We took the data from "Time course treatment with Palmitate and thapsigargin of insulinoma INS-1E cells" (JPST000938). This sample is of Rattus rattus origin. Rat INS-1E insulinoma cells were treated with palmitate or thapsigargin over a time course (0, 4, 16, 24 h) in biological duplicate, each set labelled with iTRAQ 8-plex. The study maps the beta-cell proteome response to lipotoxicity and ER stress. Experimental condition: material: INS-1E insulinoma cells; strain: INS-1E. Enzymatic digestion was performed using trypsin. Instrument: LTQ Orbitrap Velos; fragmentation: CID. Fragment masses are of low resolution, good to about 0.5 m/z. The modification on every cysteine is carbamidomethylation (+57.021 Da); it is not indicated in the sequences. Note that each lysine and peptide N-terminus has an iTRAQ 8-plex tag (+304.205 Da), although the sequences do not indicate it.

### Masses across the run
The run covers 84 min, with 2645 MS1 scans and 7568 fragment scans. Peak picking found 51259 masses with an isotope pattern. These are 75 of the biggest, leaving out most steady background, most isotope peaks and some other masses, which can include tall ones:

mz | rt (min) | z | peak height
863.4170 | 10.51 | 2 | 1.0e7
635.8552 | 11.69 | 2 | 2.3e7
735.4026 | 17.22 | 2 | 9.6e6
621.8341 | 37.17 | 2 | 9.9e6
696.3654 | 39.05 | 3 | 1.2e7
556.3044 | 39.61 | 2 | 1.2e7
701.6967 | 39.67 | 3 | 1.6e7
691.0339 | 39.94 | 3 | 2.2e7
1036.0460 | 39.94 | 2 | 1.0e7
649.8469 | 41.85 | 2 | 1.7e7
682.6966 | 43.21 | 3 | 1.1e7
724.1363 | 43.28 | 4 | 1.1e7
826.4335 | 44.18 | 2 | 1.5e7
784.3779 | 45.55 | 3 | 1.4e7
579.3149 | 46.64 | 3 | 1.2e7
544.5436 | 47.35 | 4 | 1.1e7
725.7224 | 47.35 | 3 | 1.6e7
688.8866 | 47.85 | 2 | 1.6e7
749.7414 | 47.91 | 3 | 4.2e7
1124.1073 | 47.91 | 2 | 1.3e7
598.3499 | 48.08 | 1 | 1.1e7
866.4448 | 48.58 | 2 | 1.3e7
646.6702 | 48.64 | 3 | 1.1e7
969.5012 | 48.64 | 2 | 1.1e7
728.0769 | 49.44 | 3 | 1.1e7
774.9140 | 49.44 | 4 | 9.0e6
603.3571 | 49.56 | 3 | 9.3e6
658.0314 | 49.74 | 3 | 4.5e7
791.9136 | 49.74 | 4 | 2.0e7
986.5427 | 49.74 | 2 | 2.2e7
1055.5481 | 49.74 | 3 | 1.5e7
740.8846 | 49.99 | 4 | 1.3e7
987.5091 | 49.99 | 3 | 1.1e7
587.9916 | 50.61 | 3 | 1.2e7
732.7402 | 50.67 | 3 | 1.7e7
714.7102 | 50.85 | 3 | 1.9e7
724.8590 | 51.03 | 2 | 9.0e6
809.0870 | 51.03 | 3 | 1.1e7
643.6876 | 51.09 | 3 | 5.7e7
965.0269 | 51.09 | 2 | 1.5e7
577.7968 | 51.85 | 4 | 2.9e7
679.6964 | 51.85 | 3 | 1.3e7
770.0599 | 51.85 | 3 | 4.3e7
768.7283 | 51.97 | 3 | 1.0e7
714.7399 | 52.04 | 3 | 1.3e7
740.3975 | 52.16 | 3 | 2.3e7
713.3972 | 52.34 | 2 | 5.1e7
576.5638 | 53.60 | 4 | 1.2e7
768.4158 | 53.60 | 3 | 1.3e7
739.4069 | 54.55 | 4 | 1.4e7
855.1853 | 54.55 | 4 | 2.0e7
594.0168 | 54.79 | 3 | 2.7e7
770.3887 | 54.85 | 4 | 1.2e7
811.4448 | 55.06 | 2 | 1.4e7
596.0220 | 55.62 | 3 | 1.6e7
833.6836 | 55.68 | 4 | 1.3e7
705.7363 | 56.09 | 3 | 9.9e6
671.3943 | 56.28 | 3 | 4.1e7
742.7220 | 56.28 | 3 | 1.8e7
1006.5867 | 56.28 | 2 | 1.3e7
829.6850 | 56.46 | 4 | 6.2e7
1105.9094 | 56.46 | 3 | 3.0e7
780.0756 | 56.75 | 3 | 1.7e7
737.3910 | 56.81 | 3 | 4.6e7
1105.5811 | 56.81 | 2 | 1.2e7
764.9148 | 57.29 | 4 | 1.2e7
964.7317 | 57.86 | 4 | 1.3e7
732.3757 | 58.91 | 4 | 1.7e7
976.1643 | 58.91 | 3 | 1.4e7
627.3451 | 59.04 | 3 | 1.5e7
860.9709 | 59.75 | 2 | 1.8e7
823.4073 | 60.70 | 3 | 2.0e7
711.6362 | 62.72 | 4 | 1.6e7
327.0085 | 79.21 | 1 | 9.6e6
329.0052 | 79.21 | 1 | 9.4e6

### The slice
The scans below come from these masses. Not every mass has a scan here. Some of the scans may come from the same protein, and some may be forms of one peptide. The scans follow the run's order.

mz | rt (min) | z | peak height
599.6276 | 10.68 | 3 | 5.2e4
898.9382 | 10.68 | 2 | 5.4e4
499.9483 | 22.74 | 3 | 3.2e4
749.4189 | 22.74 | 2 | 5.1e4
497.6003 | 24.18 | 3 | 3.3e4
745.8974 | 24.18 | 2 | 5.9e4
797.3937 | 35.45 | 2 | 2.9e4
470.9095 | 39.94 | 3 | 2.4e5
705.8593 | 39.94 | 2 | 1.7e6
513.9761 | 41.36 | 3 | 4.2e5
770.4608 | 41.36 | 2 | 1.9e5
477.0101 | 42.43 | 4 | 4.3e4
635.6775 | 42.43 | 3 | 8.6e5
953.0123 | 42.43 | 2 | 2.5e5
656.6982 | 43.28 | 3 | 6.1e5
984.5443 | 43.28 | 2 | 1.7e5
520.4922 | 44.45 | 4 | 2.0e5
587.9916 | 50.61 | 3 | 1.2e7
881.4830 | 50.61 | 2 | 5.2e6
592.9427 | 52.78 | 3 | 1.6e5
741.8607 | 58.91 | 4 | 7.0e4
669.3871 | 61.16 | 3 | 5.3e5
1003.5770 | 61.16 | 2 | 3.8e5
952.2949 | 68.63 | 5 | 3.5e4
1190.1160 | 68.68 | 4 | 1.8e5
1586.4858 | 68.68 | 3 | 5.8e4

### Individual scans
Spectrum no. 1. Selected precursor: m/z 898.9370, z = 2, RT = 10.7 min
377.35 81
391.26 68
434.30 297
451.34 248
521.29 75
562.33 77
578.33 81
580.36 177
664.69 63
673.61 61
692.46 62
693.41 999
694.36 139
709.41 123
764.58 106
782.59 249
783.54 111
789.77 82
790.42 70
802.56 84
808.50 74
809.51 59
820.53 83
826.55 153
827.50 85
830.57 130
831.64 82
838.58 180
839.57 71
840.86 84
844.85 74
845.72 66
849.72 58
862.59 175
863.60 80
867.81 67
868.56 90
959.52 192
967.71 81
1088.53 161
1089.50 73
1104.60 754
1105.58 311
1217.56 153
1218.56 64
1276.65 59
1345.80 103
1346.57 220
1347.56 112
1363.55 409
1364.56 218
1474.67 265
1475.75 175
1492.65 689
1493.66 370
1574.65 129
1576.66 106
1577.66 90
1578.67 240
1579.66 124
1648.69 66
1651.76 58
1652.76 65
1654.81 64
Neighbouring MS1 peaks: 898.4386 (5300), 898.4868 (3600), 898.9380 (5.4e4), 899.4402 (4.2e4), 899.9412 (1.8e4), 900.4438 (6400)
Peak assignments: 451.34 [y1], 580.36 [y2], 709.41 [y3], 838.58 [y4], 1104.60 [y6], 1276.65 [y8], 1363.55 [y9], 434.30 [b1], 521.29 [b2], 578.33 [b3], 693.41 [b4], 830.57 [b5], 959.52 [b6], 1088.53 [b7], 1217.56 [b8], 1346.57 [b9], 562.33 [y2-H2O], 692.46 [y3-NH3], 820.53 [y4-H2O], 694.36 [b4 iso1], 831.64 [b5 iso1], 839.57 [y4 iso1], 1089.50 [b7 iso1], 1105.58 [y6 iso1], 1218.56 [b8 iso1], 1347.56 [b9 iso1], 1364.56 [y9 iso1]
Top hit: ESGDHEEEEK
Estimated probability: 99%
Source protein: Hepatoma-derived growth factor (Hdgf, Q8VHK7, Rattus norvegicus)

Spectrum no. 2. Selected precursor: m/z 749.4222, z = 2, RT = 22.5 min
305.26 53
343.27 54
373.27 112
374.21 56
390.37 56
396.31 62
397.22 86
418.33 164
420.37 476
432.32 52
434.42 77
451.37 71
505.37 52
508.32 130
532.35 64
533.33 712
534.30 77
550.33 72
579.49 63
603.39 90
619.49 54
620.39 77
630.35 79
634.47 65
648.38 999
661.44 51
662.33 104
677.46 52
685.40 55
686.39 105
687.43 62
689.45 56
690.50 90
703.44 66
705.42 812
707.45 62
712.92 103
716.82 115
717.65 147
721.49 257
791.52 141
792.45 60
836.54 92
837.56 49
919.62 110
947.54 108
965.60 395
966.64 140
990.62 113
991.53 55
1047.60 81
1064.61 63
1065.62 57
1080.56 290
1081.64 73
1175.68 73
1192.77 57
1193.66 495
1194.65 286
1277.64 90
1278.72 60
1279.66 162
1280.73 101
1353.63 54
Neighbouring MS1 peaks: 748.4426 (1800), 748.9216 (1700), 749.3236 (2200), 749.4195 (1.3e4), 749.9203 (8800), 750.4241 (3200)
Peak assignments: 451.37 [y1], 508.32 [y2], 579.49 [y3], 707.45 [y4], 836.54 [y5], 965.60 [y6], 1080.56 [y7], 418.33 [b1], 533.33 [b2], 662.33 [b3], 791.52 [b4], 919.62 [b5], 990.62 [b6], 1047.60 [b7], 434.42 [y1-NH3], 689.45 [y4-H2O], 690.50 [y4-NH3], 947.54 [y6-H2O], 390.37 [a1], 505.37 [a2], 634.47 [a3], 534.30 [b2 iso1], 792.45 [b4 iso1], 837.56 [y5 iso1], 966.64 [y6 iso1], 991.53 [b6 iso1], 1081.64 [y7 iso1]
Top hit: LDEEQAGK
Estimated probability: 99%
Source protein: ATP-dependent RNA helicase (Ddx24, A0A8I6AFW4, Rattus norvegicus)

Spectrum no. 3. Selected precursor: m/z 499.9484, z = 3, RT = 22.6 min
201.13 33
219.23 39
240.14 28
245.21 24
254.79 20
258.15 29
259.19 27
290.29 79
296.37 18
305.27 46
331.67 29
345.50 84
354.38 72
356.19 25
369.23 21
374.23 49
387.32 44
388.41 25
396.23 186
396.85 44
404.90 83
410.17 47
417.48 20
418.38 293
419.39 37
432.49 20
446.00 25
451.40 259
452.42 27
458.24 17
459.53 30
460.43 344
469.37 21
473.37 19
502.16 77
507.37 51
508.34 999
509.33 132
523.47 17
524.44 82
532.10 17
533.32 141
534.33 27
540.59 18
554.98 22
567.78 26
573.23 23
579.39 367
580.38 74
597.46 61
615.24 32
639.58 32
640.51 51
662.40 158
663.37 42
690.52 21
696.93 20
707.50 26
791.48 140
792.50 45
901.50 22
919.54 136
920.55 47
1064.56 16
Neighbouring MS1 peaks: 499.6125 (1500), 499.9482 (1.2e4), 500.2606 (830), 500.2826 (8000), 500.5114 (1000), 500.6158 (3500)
The same neutral mass as scan 2, at another charge and at about the same time. Recurring here: that scan's b2, b3, b4, b5, y1, y2, y3 and y4.
Peak assignments: 451.40 [y1], 508.34 [y2], 254.79 [y2++], 579.39 [y3], 290.29 [y3++], 707.50 [y4], 354.38 [y4++], 418.38 [b1], 533.32 [b2], 662.40 [b3], 791.48 [b4], 396.23 [b4++], 919.54 [b5], 460.43 [b5++], 524.44 [b7++], 901.50 [b5-H2O], 419.39 [b1 iso1], 452.42 [y1 iso1], 509.33 [y2 iso1], 534.33 [b2 iso1], 580.38 [y3 iso1], 663.37 [b3 iso1], 792.50 [b4 iso1], 920.55 [b5 iso1]
Top hit: LDEEQAGK
Estimated probability: 99%
Source protein: ATP-dependent RNA helicase (Ddx24, A0A8I6AFW4, Rattus norvegicus)

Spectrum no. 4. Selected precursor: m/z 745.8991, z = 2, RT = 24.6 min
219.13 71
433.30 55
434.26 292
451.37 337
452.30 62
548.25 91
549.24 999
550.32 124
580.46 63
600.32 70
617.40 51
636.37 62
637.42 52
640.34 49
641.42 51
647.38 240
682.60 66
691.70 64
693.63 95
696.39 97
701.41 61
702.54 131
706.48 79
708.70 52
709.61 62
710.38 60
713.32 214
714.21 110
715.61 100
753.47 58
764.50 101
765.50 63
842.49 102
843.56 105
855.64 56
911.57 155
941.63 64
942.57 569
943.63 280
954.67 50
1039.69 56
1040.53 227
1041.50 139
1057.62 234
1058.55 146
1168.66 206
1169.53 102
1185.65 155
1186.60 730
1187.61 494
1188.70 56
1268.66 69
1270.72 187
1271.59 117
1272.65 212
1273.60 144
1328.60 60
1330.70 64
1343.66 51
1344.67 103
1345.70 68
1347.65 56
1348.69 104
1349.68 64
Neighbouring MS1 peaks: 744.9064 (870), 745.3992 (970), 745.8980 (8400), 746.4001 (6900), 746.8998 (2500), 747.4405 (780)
Peak assignments: 451.37 [y1], 580.46 [y2], 855.64 [y4], 942.57 [y5], 1057.62 [y6], 434.26 [b1], 549.24 [b2], 636.37 [b3], 764.50 [b4], 911.57 [b5], 1040.53 [b6], 433.30 [y1-H2O], 1039.69 [y6-H2O], 452.30 [y1 iso1], 550.32 [b2 iso1], 765.50 [b4 iso1], 943.63 [y5 iso1], 1041.50 [b6 iso1], 1058.55 [y6 iso1]
Top hit: EDSQFEK
Estimated probability: 99%
Source protein: MKI67 FHA domain-interacting nucleolar phosphoprotein (Nifk, Q5RJM0, Rattus norvegicus)

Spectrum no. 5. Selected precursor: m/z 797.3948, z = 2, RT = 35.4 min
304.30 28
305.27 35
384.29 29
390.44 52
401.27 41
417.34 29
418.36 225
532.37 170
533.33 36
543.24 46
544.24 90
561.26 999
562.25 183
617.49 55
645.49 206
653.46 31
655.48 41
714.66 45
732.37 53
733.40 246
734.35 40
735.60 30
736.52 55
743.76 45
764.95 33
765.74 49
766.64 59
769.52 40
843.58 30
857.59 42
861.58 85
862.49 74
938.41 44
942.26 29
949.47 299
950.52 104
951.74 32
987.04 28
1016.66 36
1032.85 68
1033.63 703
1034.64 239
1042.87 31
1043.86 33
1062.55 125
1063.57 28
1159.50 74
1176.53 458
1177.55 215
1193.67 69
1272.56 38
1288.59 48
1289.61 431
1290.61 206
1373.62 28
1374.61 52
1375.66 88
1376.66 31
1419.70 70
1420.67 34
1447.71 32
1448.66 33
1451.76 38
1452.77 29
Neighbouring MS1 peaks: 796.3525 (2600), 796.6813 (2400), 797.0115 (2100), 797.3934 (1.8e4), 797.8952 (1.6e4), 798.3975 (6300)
Peak assignments: 304.30 [y2], 401.27 [y3], 561.26 [y4], 733.40 [y6], 949.47 [y8], 1062.55 [y9], 1176.53 [y10], 418.36 [b1], 532.37 [b2], 645.49 [b3], 861.58 [b5], 1033.63 [b7], 1193.67 [b8], 1419.70 [b10], 384.29 [y3-NH3], 543.24 [y4-H2O], 544.24 [y4-NH3], 1159.50 [y10-NH3], 714.66 [b4-H2O], 843.58 [b5-H2O], 1016.66 [b7-NH3], 390.44 [a1], 617.49 [a3], 533.33 [b2 iso1], 562.25 [y4 iso1], 734.35 [y6 iso1], 950.52 [y8 iso1], 1034.64 [b7 iso1], 1063.57 [y9 iso1], 1177.55 [y10 iso1], 1420.67 [b10 iso1]
Top hit: INISEGN[+0.9840]CPER
Estimated probability: 99%
Source protein: Poly(rC) binding protein 2 (Pcbp2, A0A0G2QC00, Rattus norvegicus)

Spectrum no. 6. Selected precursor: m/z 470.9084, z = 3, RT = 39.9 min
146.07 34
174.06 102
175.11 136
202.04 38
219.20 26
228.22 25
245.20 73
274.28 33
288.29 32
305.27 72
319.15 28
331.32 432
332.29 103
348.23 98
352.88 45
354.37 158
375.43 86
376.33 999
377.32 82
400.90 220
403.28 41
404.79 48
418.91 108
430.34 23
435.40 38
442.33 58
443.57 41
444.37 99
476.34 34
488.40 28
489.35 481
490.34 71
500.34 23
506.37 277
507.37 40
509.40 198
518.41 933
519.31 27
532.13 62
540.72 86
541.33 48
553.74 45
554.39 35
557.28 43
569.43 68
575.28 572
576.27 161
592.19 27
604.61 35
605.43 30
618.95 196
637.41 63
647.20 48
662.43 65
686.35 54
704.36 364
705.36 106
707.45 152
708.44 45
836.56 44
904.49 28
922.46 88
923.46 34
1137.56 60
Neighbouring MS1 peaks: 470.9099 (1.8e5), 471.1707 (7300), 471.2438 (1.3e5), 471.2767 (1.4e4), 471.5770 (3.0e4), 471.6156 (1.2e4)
Peak assignments: 175.11 [y1], 274.28 [y2], 331.32 [y3], 575.28 [y5], 288.29 [y5++], 704.36 [y6], 352.88 [y6++], 922.46 [y7], 518.41 [y8++], 376.33 [b1], 489.35 [b2], 707.45 [b3], 354.37 [b3++], 836.56 [b4], 418.91 [b4++], 476.34 [b5++], 540.72 [b6++], 1137.56 [b7], 569.43 [b7++], 618.95 [b8++], 557.28 [y5-H2O], 686.35 [y6-H2O], 509.40 [y8-H2O++], 348.23 [a1], 377.32 [b1 iso1], 490.34 [b2 iso1], 576.27 [y5 iso1], 705.36 [y6 iso1], 708.44 [b3 iso1], 923.46 [y7 iso1]
Top hit: ALW[+31.9898]EDEGVR
Estimated probability: 90%
Source protein: Guanine nucleotide-binding protein G(s) subunit alpha isoforms short (Gnas, P63095, Rattus norvegicus)

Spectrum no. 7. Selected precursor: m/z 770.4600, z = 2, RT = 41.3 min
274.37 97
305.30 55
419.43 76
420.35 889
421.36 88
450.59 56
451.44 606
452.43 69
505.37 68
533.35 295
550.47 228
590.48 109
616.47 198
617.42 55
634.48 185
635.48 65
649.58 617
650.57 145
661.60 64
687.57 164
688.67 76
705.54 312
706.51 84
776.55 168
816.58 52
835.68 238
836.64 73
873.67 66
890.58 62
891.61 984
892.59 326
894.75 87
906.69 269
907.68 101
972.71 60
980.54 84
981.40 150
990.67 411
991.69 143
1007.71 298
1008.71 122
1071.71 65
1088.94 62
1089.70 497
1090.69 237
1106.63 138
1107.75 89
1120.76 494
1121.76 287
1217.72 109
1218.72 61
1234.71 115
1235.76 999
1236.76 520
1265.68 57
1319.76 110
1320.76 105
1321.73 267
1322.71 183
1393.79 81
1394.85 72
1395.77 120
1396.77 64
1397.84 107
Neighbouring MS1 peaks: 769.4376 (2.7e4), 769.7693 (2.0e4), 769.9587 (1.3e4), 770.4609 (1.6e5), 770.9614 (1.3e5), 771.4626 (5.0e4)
Peak assignments: 451.44 [y1], 550.47 [y2], 649.58 [y3], 835.68 [y5], 906.69 [y6], 1007.71 [y7], 1120.76 [y8], 420.35 [b1], 533.35 [b2], 634.48 [b3], 705.54 [b4], 776.55 [b5], 891.61 [b6], 990.67 [b7], 1089.70 [b8], 616.47 [b3-H2O], 687.57 [b4-H2O], 873.67 [b6-H2O], 972.71 [b7-H2O], 1071.71 [b8-H2O], 505.37 [a2], 421.36 [b1 iso1], 452.43 [y1 iso1], 635.48 [b3 iso1], 650.57 [y3 iso1], 688.67 [b4-H2O iso1], 706.51 [b4 iso1], 836.64 [y5 iso1], 892.59 [b6 iso1], 907.68 [y6 iso1], 991.69 [b7 iso1], 1008.71 [y7 iso1], 1090.69 [b8 iso1], 1121.76 [y8 iso1]
Top hit: DLTAADVVK
Estimated probability: 99%
Source protein: RalA-binding protein 1 (Ralbp1, A0A9K3Y7X7, Rattus norvegicus)

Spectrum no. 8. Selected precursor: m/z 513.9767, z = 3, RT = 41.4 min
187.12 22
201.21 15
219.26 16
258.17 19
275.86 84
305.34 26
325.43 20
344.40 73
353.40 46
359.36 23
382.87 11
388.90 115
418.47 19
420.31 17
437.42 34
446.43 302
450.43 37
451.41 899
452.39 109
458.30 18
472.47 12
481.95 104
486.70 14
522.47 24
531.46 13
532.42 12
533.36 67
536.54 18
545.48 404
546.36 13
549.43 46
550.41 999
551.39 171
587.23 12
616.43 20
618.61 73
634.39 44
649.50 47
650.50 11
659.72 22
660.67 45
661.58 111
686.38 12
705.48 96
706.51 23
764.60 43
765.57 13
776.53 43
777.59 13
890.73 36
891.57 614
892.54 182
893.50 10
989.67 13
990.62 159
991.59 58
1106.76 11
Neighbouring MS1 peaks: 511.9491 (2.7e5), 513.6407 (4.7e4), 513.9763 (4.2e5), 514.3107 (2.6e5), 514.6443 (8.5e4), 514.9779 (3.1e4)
The same neutral mass as scan 7, in a different charge state and at about the same time. Recurring here: scan 7's b3, b4, b5, b6, b7, y1, y2 and y3.
Peak assignments: 451.41 [y1], 550.41 [y2], 275.86 [y2++], 649.50 [y3], 764.60 [y4], 420.31 [b1], 533.36 [b2], 634.39 [b3], 705.48 [b4], 353.40 [b4++], 776.53 [b5], 388.90 [b5++], 891.57 [b6], 446.43 [b6++], 990.62 [b7], 545.48 [b8++], 616.43 [b3-H2O], 344.40 [b4-H2O++], 437.42 [b6-H2O++], 452.39 [y1 iso1], 551.39 [y2 iso1], 650.50 [y3 iso1], 706.51 [b4 iso1], 765.57 [y4 iso1], 777.59 [b5 iso1], 892.54 [b6 iso1], 991.59 [b7 iso1]
Top hit: DLTAADVVK
Estimated probability: 99%
Source protein: RalA-binding protein 1 (Ralbp1, A0A9K3Y7X7, Rattus norvegicus)

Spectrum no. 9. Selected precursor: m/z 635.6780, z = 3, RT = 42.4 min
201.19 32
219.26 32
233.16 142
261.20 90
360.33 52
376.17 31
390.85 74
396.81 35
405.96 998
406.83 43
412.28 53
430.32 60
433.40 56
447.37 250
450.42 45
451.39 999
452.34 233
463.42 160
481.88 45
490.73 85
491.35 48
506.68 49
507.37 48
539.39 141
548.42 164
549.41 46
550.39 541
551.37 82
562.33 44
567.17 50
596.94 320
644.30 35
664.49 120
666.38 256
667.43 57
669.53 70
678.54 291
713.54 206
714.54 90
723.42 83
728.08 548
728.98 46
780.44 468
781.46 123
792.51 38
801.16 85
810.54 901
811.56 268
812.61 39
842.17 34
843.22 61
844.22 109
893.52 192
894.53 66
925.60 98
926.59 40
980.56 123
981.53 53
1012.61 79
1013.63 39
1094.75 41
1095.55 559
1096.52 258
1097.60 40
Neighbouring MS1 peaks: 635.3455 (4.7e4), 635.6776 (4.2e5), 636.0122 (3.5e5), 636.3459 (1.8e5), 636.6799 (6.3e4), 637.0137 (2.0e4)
Peak assignments: 451.39 [y1], 550.39 [y2], 713.54 [y3], 810.54 [y4], 405.96 [y4++], 925.60 [y5], 463.42 [y5++], 1012.61 [y6], 666.38 [b3], 723.42 [b4], 780.44 [b5], 893.52 [b6], 447.37 [b6++], 980.56 [b7], 490.73 [b7++], 1095.55 [b8], 548.42 [b8++], 596.94 [b9++], 678.54 [b10++], 728.08 [b11++], 433.40 [y1-H2O], 792.51 [y4-H2O], 481.88 [b7-H2O++], 539.39 [a2 or b8-H2O++], 551.37 [y2 iso1], 667.43 [b3 iso1], 714.54 [y3 iso1], 781.46 [b5 iso1], 811.56 [y4 iso1], 894.53 [b6 iso1], 926.59 [y5 iso1], 981.53 [b7 iso1], 1013.63 [y6 iso1], 1096.52 [b8 iso1]
Top hit: M[+15.9949]DVGGLSDPYVK
Estimated probability: 99%
Source protein: Synaptotagmin-5 (Syt5, P47861, Rattus norvegicus) (or a close relative)

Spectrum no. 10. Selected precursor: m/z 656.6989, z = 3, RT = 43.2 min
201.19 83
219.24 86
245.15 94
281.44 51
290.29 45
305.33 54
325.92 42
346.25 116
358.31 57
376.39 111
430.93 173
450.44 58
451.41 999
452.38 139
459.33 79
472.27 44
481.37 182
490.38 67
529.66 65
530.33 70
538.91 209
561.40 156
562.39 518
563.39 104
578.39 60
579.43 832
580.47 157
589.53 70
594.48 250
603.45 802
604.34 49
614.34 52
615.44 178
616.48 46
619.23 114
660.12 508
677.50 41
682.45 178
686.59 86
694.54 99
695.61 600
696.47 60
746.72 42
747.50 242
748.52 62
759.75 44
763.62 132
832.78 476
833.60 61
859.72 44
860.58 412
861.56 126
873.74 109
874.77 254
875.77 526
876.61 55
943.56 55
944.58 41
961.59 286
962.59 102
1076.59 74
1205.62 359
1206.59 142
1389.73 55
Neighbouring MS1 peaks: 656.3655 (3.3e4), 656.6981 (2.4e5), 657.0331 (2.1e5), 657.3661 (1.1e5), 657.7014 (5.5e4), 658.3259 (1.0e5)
Peak assignments: 451.41 [y1], 579.43 [y2], 290.29 [y2++], 325.92 [y3++], 763.62 [y4], 376.39 [b1], 490.38 [b2], 747.50 [b4], 860.58 [b5], 430.93 [b5++], 961.59 [b6], 481.37 [b6++], 1076.59 [b7], 538.91 [b7++], 1205.62 [b8], 603.45 [b8++], 660.12 [b9++], 1389.73 [b10], 695.61 [b10++], 759.75 [b11++], 561.40 [y2-H2O], 562.39 [y2-NH3], 943.56 [b6-H2O], 594.48 [b8-H2O++], 686.59 [b10-H2O++], 452.38 [y1 iso1], 563.39 [y2-NH3 iso1], 580.47 [y2 iso1], 748.52 [b4 iso1], 861.56 [b5 iso1], 962.59 [b6 iso1], 1206.59 [b8 iso1]
Top hit: ANEQLTDELAQK
Estimated probability: 99%
Source protein: Kinesin heavy chain isoform 5C (Kif5c, P56536, Rattus norvegicus)

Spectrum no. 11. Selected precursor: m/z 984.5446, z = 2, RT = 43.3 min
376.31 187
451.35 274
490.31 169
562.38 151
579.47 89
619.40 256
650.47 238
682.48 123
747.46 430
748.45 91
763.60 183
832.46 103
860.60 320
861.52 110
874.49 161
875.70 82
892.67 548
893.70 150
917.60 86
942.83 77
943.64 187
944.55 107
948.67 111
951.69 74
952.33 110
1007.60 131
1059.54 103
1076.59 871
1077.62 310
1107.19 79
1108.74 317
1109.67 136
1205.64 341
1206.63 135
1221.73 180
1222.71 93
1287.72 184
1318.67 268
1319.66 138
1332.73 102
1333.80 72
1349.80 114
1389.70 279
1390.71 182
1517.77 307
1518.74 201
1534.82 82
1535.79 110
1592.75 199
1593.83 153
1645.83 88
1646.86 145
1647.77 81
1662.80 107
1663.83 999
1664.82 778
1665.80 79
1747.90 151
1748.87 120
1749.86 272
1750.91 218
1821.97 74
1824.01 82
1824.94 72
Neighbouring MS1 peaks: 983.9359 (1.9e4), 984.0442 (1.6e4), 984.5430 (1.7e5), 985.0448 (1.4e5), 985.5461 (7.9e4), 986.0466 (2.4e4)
Same neutral mass as scan 10, at another charge and at about the same time. Recurring here: that scan's b4, b5, b7, b8, b10, y1, y2 and y4.
Peak assignments: 451.35 [y1], 579.47 [y2], 650.47 [y3], 763.60 [y4], 892.67 [y5], 1007.60 [y6], 1108.74 [y7], 1221.73 [y8], 1349.80 [y9], 1592.75 [y11], 376.31 [b1], 490.31 [b2], 619.40 [b3], 747.46 [b4], 860.60 [b5], 1076.59 [b7], 1205.64 [b8], 1318.67 [b9], 1389.70 [b10], 1517.77 [b11], 562.38 [y2-NH3], 874.49 [y5-H2O], 1332.73 [y9-NH3], 943.64 [b6-H2O], 1059.54 [b7-NH3], 832.46 [a5], 748.45 [b4 iso1], 861.52 [b5 iso1], 893.70 [y5 iso1], 1077.62 [b7 iso1], 1109.67 [y7 iso1], 1206.63 [b8 iso1], 1222.71 [y8 iso1], 1319.66 [b9 iso1], 1333.80 [y9-NH3 iso1], 1390.71 [b10 iso1], 1518.74 [b11 iso1], 1593.83 [y11 iso1]
Top hit: ANEQLTDELAQK
Estimated probability: 99%
Source protein: Kinesin heavy chain isoform 5C (Kif5c, P56536, Rattus norvegicus)

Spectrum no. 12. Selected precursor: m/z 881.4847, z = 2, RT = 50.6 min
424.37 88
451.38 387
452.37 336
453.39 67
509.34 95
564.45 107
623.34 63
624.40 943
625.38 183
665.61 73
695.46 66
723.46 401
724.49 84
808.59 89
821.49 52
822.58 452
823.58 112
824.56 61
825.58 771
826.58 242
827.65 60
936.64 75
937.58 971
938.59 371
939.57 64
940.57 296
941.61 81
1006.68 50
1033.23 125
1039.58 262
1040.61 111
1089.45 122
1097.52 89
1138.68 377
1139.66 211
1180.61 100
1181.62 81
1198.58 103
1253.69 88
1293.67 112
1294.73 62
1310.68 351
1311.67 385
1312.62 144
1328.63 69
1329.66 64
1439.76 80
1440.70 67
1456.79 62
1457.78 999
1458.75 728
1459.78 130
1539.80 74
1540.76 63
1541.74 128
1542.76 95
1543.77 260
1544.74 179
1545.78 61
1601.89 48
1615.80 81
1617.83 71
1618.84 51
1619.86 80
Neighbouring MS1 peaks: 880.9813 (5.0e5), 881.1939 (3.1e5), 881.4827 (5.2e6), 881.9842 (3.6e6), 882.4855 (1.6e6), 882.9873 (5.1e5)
Peak assignments: 451.38 [y1], 564.45 [y2], 665.61 [y3], 825.58 [y4], 940.57 [y5], 1039.58 [y6], 1138.68 [y7], 1253.69 [y8], 1310.68 [y9], 509.34 [b2], 624.40 [b3], 723.46 [b4], 822.58 [b5], 937.58 [b6], 1097.52 [b7], 1198.58 [b8], 1311.67 [b9], 808.59 [y4-NH3], 1180.61 [b8-H2O], 1293.67 [b9-H2O], 424.37 [a1], 695.46 [a4], 625.38 [b3 iso1], 724.49 [b4 iso1], 823.58 [b5 iso1], 826.58 [y4 iso1], 938.59 [b6 iso1], 941.61 [y5 iso1], 1040.61 [y6 iso1], 1139.66 [y7 iso1], 1181.62 [b8-H2O iso1], 1312.62 [b9 iso1]
Top hit: FGDVVDCTLK
Estimated probability: 99%
Source protein: Heterogeneous nuclear ribonucleoprotein D0 (Hnrnpd, Q9JJ54, Rattus norvegicus)

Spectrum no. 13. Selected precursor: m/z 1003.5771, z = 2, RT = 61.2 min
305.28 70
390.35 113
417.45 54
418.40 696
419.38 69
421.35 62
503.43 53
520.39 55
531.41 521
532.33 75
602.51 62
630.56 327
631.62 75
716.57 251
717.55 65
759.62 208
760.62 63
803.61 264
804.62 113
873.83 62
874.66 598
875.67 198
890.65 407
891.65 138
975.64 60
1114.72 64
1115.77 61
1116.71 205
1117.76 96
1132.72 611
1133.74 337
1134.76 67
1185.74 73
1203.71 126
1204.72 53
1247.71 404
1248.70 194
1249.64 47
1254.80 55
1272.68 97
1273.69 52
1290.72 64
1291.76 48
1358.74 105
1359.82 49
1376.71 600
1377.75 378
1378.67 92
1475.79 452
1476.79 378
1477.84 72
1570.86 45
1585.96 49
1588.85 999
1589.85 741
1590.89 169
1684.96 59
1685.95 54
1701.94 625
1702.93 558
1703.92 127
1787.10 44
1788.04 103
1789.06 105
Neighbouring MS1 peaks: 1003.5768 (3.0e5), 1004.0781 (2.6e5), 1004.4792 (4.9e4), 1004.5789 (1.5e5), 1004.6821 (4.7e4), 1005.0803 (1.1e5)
Peak assignments: 421.35 [y3], 520.39 [y4], 716.57 [y6], 803.61 [y7], 890.65 [y8], 1132.72 [y10], 1247.71 [y11], 1376.71 [y12], 1475.79 [y13], 1588.85 [y14], 418.40 [b1], 531.41 [b2], 630.56 [b3], 759.62 [b4], 874.66 [b5], 1116.71 [b7], 1203.71 [b8], 1290.72 [b9], 1585.96 [b12], 1684.96 [b13], 305.28 [y2-NH3], 1114.72 [y10-H2O], 1358.74 [y12-H2O], 1570.86 [y14-H2O], 1185.74 [b8-H2O], 1272.68 [b9-H2O], 390.35 [a1], 975.64 [a6], 419.38 [b1 iso1], 532.33 [b2 iso1], 631.62 [b3 iso1], 717.55 [y6 iso1], 760.62 [b4 iso1], 804.62 [y7 iso1], 875.67 [b5 iso1], 891.65 [y8 iso1], 1117.76 [b7 iso1], 1133.74 [y10 iso1], 1204.72 [b8 iso1], 1248.70 [y11 iso1], 1273.69 [b9-H2O iso1], 1291.76 [b9 iso1], 1377.75 [y12 iso1], 1476.79 [y13 iso1], 1589.85 [y14 iso1], 1685.95 [b13 iso1]
Top hit: ILVEDELSSPVVVFR
Estimated probability: 99%
Source protein: Pyridoxal-dependent decarboxylase domain-containing protein 1 (Pdxdc1, A0A1W2Q6L1, Rattus norvegicus)

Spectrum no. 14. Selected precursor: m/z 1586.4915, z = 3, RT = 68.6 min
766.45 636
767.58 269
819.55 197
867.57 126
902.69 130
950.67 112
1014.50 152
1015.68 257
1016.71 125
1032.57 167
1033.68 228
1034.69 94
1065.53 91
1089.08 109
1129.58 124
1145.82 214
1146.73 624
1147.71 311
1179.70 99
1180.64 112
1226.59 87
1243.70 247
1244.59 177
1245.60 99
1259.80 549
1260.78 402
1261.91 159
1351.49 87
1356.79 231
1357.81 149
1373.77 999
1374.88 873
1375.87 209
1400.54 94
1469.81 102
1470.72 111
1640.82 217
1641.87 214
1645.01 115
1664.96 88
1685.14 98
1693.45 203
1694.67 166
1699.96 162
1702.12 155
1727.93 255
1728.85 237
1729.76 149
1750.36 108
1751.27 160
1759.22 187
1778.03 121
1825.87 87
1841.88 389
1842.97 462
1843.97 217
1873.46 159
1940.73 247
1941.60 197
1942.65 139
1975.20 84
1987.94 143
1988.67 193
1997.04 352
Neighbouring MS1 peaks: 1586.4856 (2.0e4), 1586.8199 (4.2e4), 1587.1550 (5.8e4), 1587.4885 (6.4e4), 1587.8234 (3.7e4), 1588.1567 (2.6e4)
Peak assignments: 766.45 [y7], 867.57 [y8], 1014.50 [y9], 1129.58 [y10], 1243.70 [y11], 1356.79 [y12], 1469.81 [y13], 1640.82 [y15], 1727.93 [y16], 1841.88 [y17], 819.55 [b4], 1033.68 [b6], 1146.73 [b7], 1259.80 [b8], 1373.77 [b9], 1470.72 [b10], 1699.96 [b12], 1645.01 [b27++], 1015.68 [b6-H2O], 767.58 [y7 iso1], 1016.71 [b6-H2O iso1], 1034.69 [b6 iso1], 1147.71 [b7 iso1], 1244.59 [y11 iso1], 1260.78 [b8 iso1], 1357.81 [y12 iso1], 1374.88 [b9 iso1], 1641.87 [y15 iso1], 1728.85 [y16 iso1], 1842.97 [y17 iso1]
Top hit: THLYTLILNPDNSFEILVDQSVVNSGNLLNDM[+15.9949]TPPVNPSR
Estimated probability: 90%
Source protein: Calnexin (Canx, P35565, Rattus norvegicus)

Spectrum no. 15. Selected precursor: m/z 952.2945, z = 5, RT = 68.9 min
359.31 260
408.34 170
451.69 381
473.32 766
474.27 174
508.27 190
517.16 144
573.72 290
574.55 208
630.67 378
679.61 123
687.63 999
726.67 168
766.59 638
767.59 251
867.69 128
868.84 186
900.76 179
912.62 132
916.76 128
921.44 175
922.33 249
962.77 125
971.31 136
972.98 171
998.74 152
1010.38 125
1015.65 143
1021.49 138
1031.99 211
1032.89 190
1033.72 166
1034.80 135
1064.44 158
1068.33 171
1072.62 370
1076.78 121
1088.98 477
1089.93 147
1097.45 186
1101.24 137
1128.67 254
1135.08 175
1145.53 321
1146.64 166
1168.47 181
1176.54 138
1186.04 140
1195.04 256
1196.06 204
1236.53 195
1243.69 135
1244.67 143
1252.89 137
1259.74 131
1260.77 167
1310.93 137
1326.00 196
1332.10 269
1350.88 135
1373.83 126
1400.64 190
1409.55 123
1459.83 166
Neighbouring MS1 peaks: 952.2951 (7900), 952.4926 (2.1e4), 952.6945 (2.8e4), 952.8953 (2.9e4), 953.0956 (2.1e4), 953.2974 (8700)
Same neutral mass as scan 14, in a different charge state and at about the same time. Recurring here: scan 14's b8, b9, y7, y8 and y11.
Peak assignments: 359.31 [y3], 473.32 [y4], 766.59 [y7], 867.69 [y8], 1243.69 [y11], 971.31 [y18++], 1064.44 [y20++], 1259.74 [b8], 630.67 [b8++], 1373.83 [b9], 687.63 [b9++], 1088.98 [b16++], 1145.53 [b17++], 1195.04 [b18++], 1409.55 [b22++], 1015.65 [b6-H2O], 1350.88 [b21-H2O++], 474.27 [y4 iso1], 767.59 [y7 iso1]
Top hit: THLYTLILNPDNSFEILVDQSVVNSGNLLNDM[+15.9949]TPPVNPSR
Estimated probability: 90%
Source protein: Calnexin (Canx, P35565, Rattus norvegicus)

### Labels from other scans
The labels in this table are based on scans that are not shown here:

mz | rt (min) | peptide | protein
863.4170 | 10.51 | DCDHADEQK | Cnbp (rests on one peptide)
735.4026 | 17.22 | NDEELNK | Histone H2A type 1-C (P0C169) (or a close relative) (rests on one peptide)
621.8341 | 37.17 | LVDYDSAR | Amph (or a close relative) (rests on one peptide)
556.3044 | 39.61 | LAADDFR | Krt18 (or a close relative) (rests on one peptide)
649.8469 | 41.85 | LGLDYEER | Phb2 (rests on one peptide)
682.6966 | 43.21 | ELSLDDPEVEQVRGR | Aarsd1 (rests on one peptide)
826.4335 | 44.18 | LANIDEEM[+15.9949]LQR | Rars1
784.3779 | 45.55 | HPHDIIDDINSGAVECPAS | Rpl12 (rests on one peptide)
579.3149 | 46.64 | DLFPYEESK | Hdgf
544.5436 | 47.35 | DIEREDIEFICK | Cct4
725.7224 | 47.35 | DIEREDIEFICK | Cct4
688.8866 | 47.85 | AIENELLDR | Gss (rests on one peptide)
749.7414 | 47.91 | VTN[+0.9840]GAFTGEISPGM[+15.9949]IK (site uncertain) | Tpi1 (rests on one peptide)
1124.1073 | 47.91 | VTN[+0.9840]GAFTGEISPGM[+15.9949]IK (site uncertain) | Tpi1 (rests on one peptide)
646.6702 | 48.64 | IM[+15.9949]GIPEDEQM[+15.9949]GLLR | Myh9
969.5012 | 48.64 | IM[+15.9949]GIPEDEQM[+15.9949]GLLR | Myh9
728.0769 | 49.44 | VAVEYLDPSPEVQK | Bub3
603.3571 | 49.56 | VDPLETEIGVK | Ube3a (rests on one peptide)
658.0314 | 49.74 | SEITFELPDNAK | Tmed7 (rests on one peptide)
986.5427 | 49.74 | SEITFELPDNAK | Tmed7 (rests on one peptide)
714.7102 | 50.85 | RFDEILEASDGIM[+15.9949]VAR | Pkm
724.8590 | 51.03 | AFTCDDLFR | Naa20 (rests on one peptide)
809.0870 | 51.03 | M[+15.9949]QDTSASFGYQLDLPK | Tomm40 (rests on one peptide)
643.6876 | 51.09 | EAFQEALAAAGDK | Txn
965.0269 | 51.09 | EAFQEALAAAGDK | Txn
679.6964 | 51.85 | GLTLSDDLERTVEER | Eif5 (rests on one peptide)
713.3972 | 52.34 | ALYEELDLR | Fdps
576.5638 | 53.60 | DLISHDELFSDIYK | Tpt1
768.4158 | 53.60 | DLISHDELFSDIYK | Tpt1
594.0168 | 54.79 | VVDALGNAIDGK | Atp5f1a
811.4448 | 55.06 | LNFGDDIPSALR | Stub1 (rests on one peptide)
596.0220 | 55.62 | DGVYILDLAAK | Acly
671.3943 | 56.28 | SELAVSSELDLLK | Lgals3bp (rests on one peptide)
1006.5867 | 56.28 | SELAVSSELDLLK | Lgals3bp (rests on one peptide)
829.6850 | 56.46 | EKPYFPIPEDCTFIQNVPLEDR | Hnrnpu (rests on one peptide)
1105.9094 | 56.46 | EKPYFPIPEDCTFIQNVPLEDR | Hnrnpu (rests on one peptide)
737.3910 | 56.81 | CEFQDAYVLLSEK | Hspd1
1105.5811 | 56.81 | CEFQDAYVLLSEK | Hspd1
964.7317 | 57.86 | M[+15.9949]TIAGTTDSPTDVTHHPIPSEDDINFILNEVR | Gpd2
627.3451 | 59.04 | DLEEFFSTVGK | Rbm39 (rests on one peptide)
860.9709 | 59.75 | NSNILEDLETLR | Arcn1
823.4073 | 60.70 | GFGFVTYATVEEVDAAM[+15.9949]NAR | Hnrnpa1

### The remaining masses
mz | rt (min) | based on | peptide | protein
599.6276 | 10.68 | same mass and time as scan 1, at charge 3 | ESGDHEEEEK | Hdgf
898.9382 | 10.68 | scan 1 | ESGDHEEEEK | Hdgf
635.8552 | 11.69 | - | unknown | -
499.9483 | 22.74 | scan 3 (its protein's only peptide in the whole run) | LDEEQAGK | Ddx24 (rests on one peptide)
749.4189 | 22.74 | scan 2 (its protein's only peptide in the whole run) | LDEEQAGK | Ddx24 (rests on one peptide)
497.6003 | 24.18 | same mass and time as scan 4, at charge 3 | EDSQFEK | Nifk
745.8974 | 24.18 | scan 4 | EDSQFEK | Nifk
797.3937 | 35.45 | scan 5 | INISEGN[+0.9840]CPER | Pcbp2
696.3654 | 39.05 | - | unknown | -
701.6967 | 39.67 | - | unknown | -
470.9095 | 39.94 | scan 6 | ALW[+31.9898]EDEGVR | Gnas
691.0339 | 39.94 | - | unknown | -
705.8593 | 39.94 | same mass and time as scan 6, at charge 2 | ALW[+31.9898]EDEGVR | Gnas
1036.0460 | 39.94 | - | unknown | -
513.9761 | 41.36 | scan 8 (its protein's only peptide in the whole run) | DLTAADVVK | Ralbp1 (rests on one peptide)
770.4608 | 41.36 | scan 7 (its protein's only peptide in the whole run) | DLTAADVVK | Ralbp1 (rests on one peptide)
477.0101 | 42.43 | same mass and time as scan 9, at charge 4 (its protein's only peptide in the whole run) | M[+15.9949]DVGGLSDPYVK | Syt5 (or a close relative) (rests on one peptide)
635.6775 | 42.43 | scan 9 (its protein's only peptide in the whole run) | M[+15.9949]DVGGLSDPYVK | Syt5 (or a close relative) (rests on one peptide)
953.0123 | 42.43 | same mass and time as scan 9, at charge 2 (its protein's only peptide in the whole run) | M[+15.9949]DVGGLSDPYVK | Syt5 (or a close relative) (rests on one peptide)
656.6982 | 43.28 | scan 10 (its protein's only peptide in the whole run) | ANEQLTDELAQK | Kif5c (rests on one peptide)
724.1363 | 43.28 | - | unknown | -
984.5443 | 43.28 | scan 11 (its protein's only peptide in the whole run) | ANEQLTDELAQK | Kif5c (rests on one peptide)
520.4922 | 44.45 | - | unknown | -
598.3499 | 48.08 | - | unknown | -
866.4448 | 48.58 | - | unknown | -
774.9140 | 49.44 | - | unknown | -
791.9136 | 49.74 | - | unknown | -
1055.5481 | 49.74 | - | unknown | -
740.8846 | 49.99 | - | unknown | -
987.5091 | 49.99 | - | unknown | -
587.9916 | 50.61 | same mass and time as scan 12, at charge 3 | FGDVVDCTLK | Hnrnpd
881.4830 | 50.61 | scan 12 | FGDVVDCTLK | Hnrnpd
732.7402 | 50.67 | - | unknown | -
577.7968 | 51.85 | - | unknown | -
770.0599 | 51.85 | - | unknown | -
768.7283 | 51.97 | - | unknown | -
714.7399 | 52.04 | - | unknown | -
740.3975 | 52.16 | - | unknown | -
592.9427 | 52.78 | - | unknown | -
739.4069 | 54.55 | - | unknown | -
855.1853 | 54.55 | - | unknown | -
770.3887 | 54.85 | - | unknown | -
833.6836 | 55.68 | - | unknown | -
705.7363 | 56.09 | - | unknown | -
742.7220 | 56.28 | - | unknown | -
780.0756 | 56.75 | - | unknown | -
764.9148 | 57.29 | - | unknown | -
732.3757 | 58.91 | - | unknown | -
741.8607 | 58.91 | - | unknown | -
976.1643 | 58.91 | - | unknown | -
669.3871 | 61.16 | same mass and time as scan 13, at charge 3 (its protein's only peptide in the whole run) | ILVEDELSSPVVVFR | Pdxdc1 (rests on one peptide)
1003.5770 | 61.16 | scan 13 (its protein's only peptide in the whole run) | ILVEDELSSPVVVFR | Pdxdc1 (rests on one peptide)
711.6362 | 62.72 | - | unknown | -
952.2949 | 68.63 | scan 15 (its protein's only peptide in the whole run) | THLYTLILNPDNSFEILVDQSVVNSGNLLNDM[+15.9949]TPPVNPSR | Canx (rests on one peptide)
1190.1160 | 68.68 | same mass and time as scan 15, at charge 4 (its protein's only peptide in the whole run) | THLYTLILNPDNSFEILVDQSVVNSGNLLNDM[+15.9949]TPPVNPSR | Canx (rests on one peptide)
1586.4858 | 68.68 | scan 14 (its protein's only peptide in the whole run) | THLYTLILNPDNSFEILVDQSVVNSGNLLNDM[+15.9949]TPPVNPSR | Canx (rests on one peptide)
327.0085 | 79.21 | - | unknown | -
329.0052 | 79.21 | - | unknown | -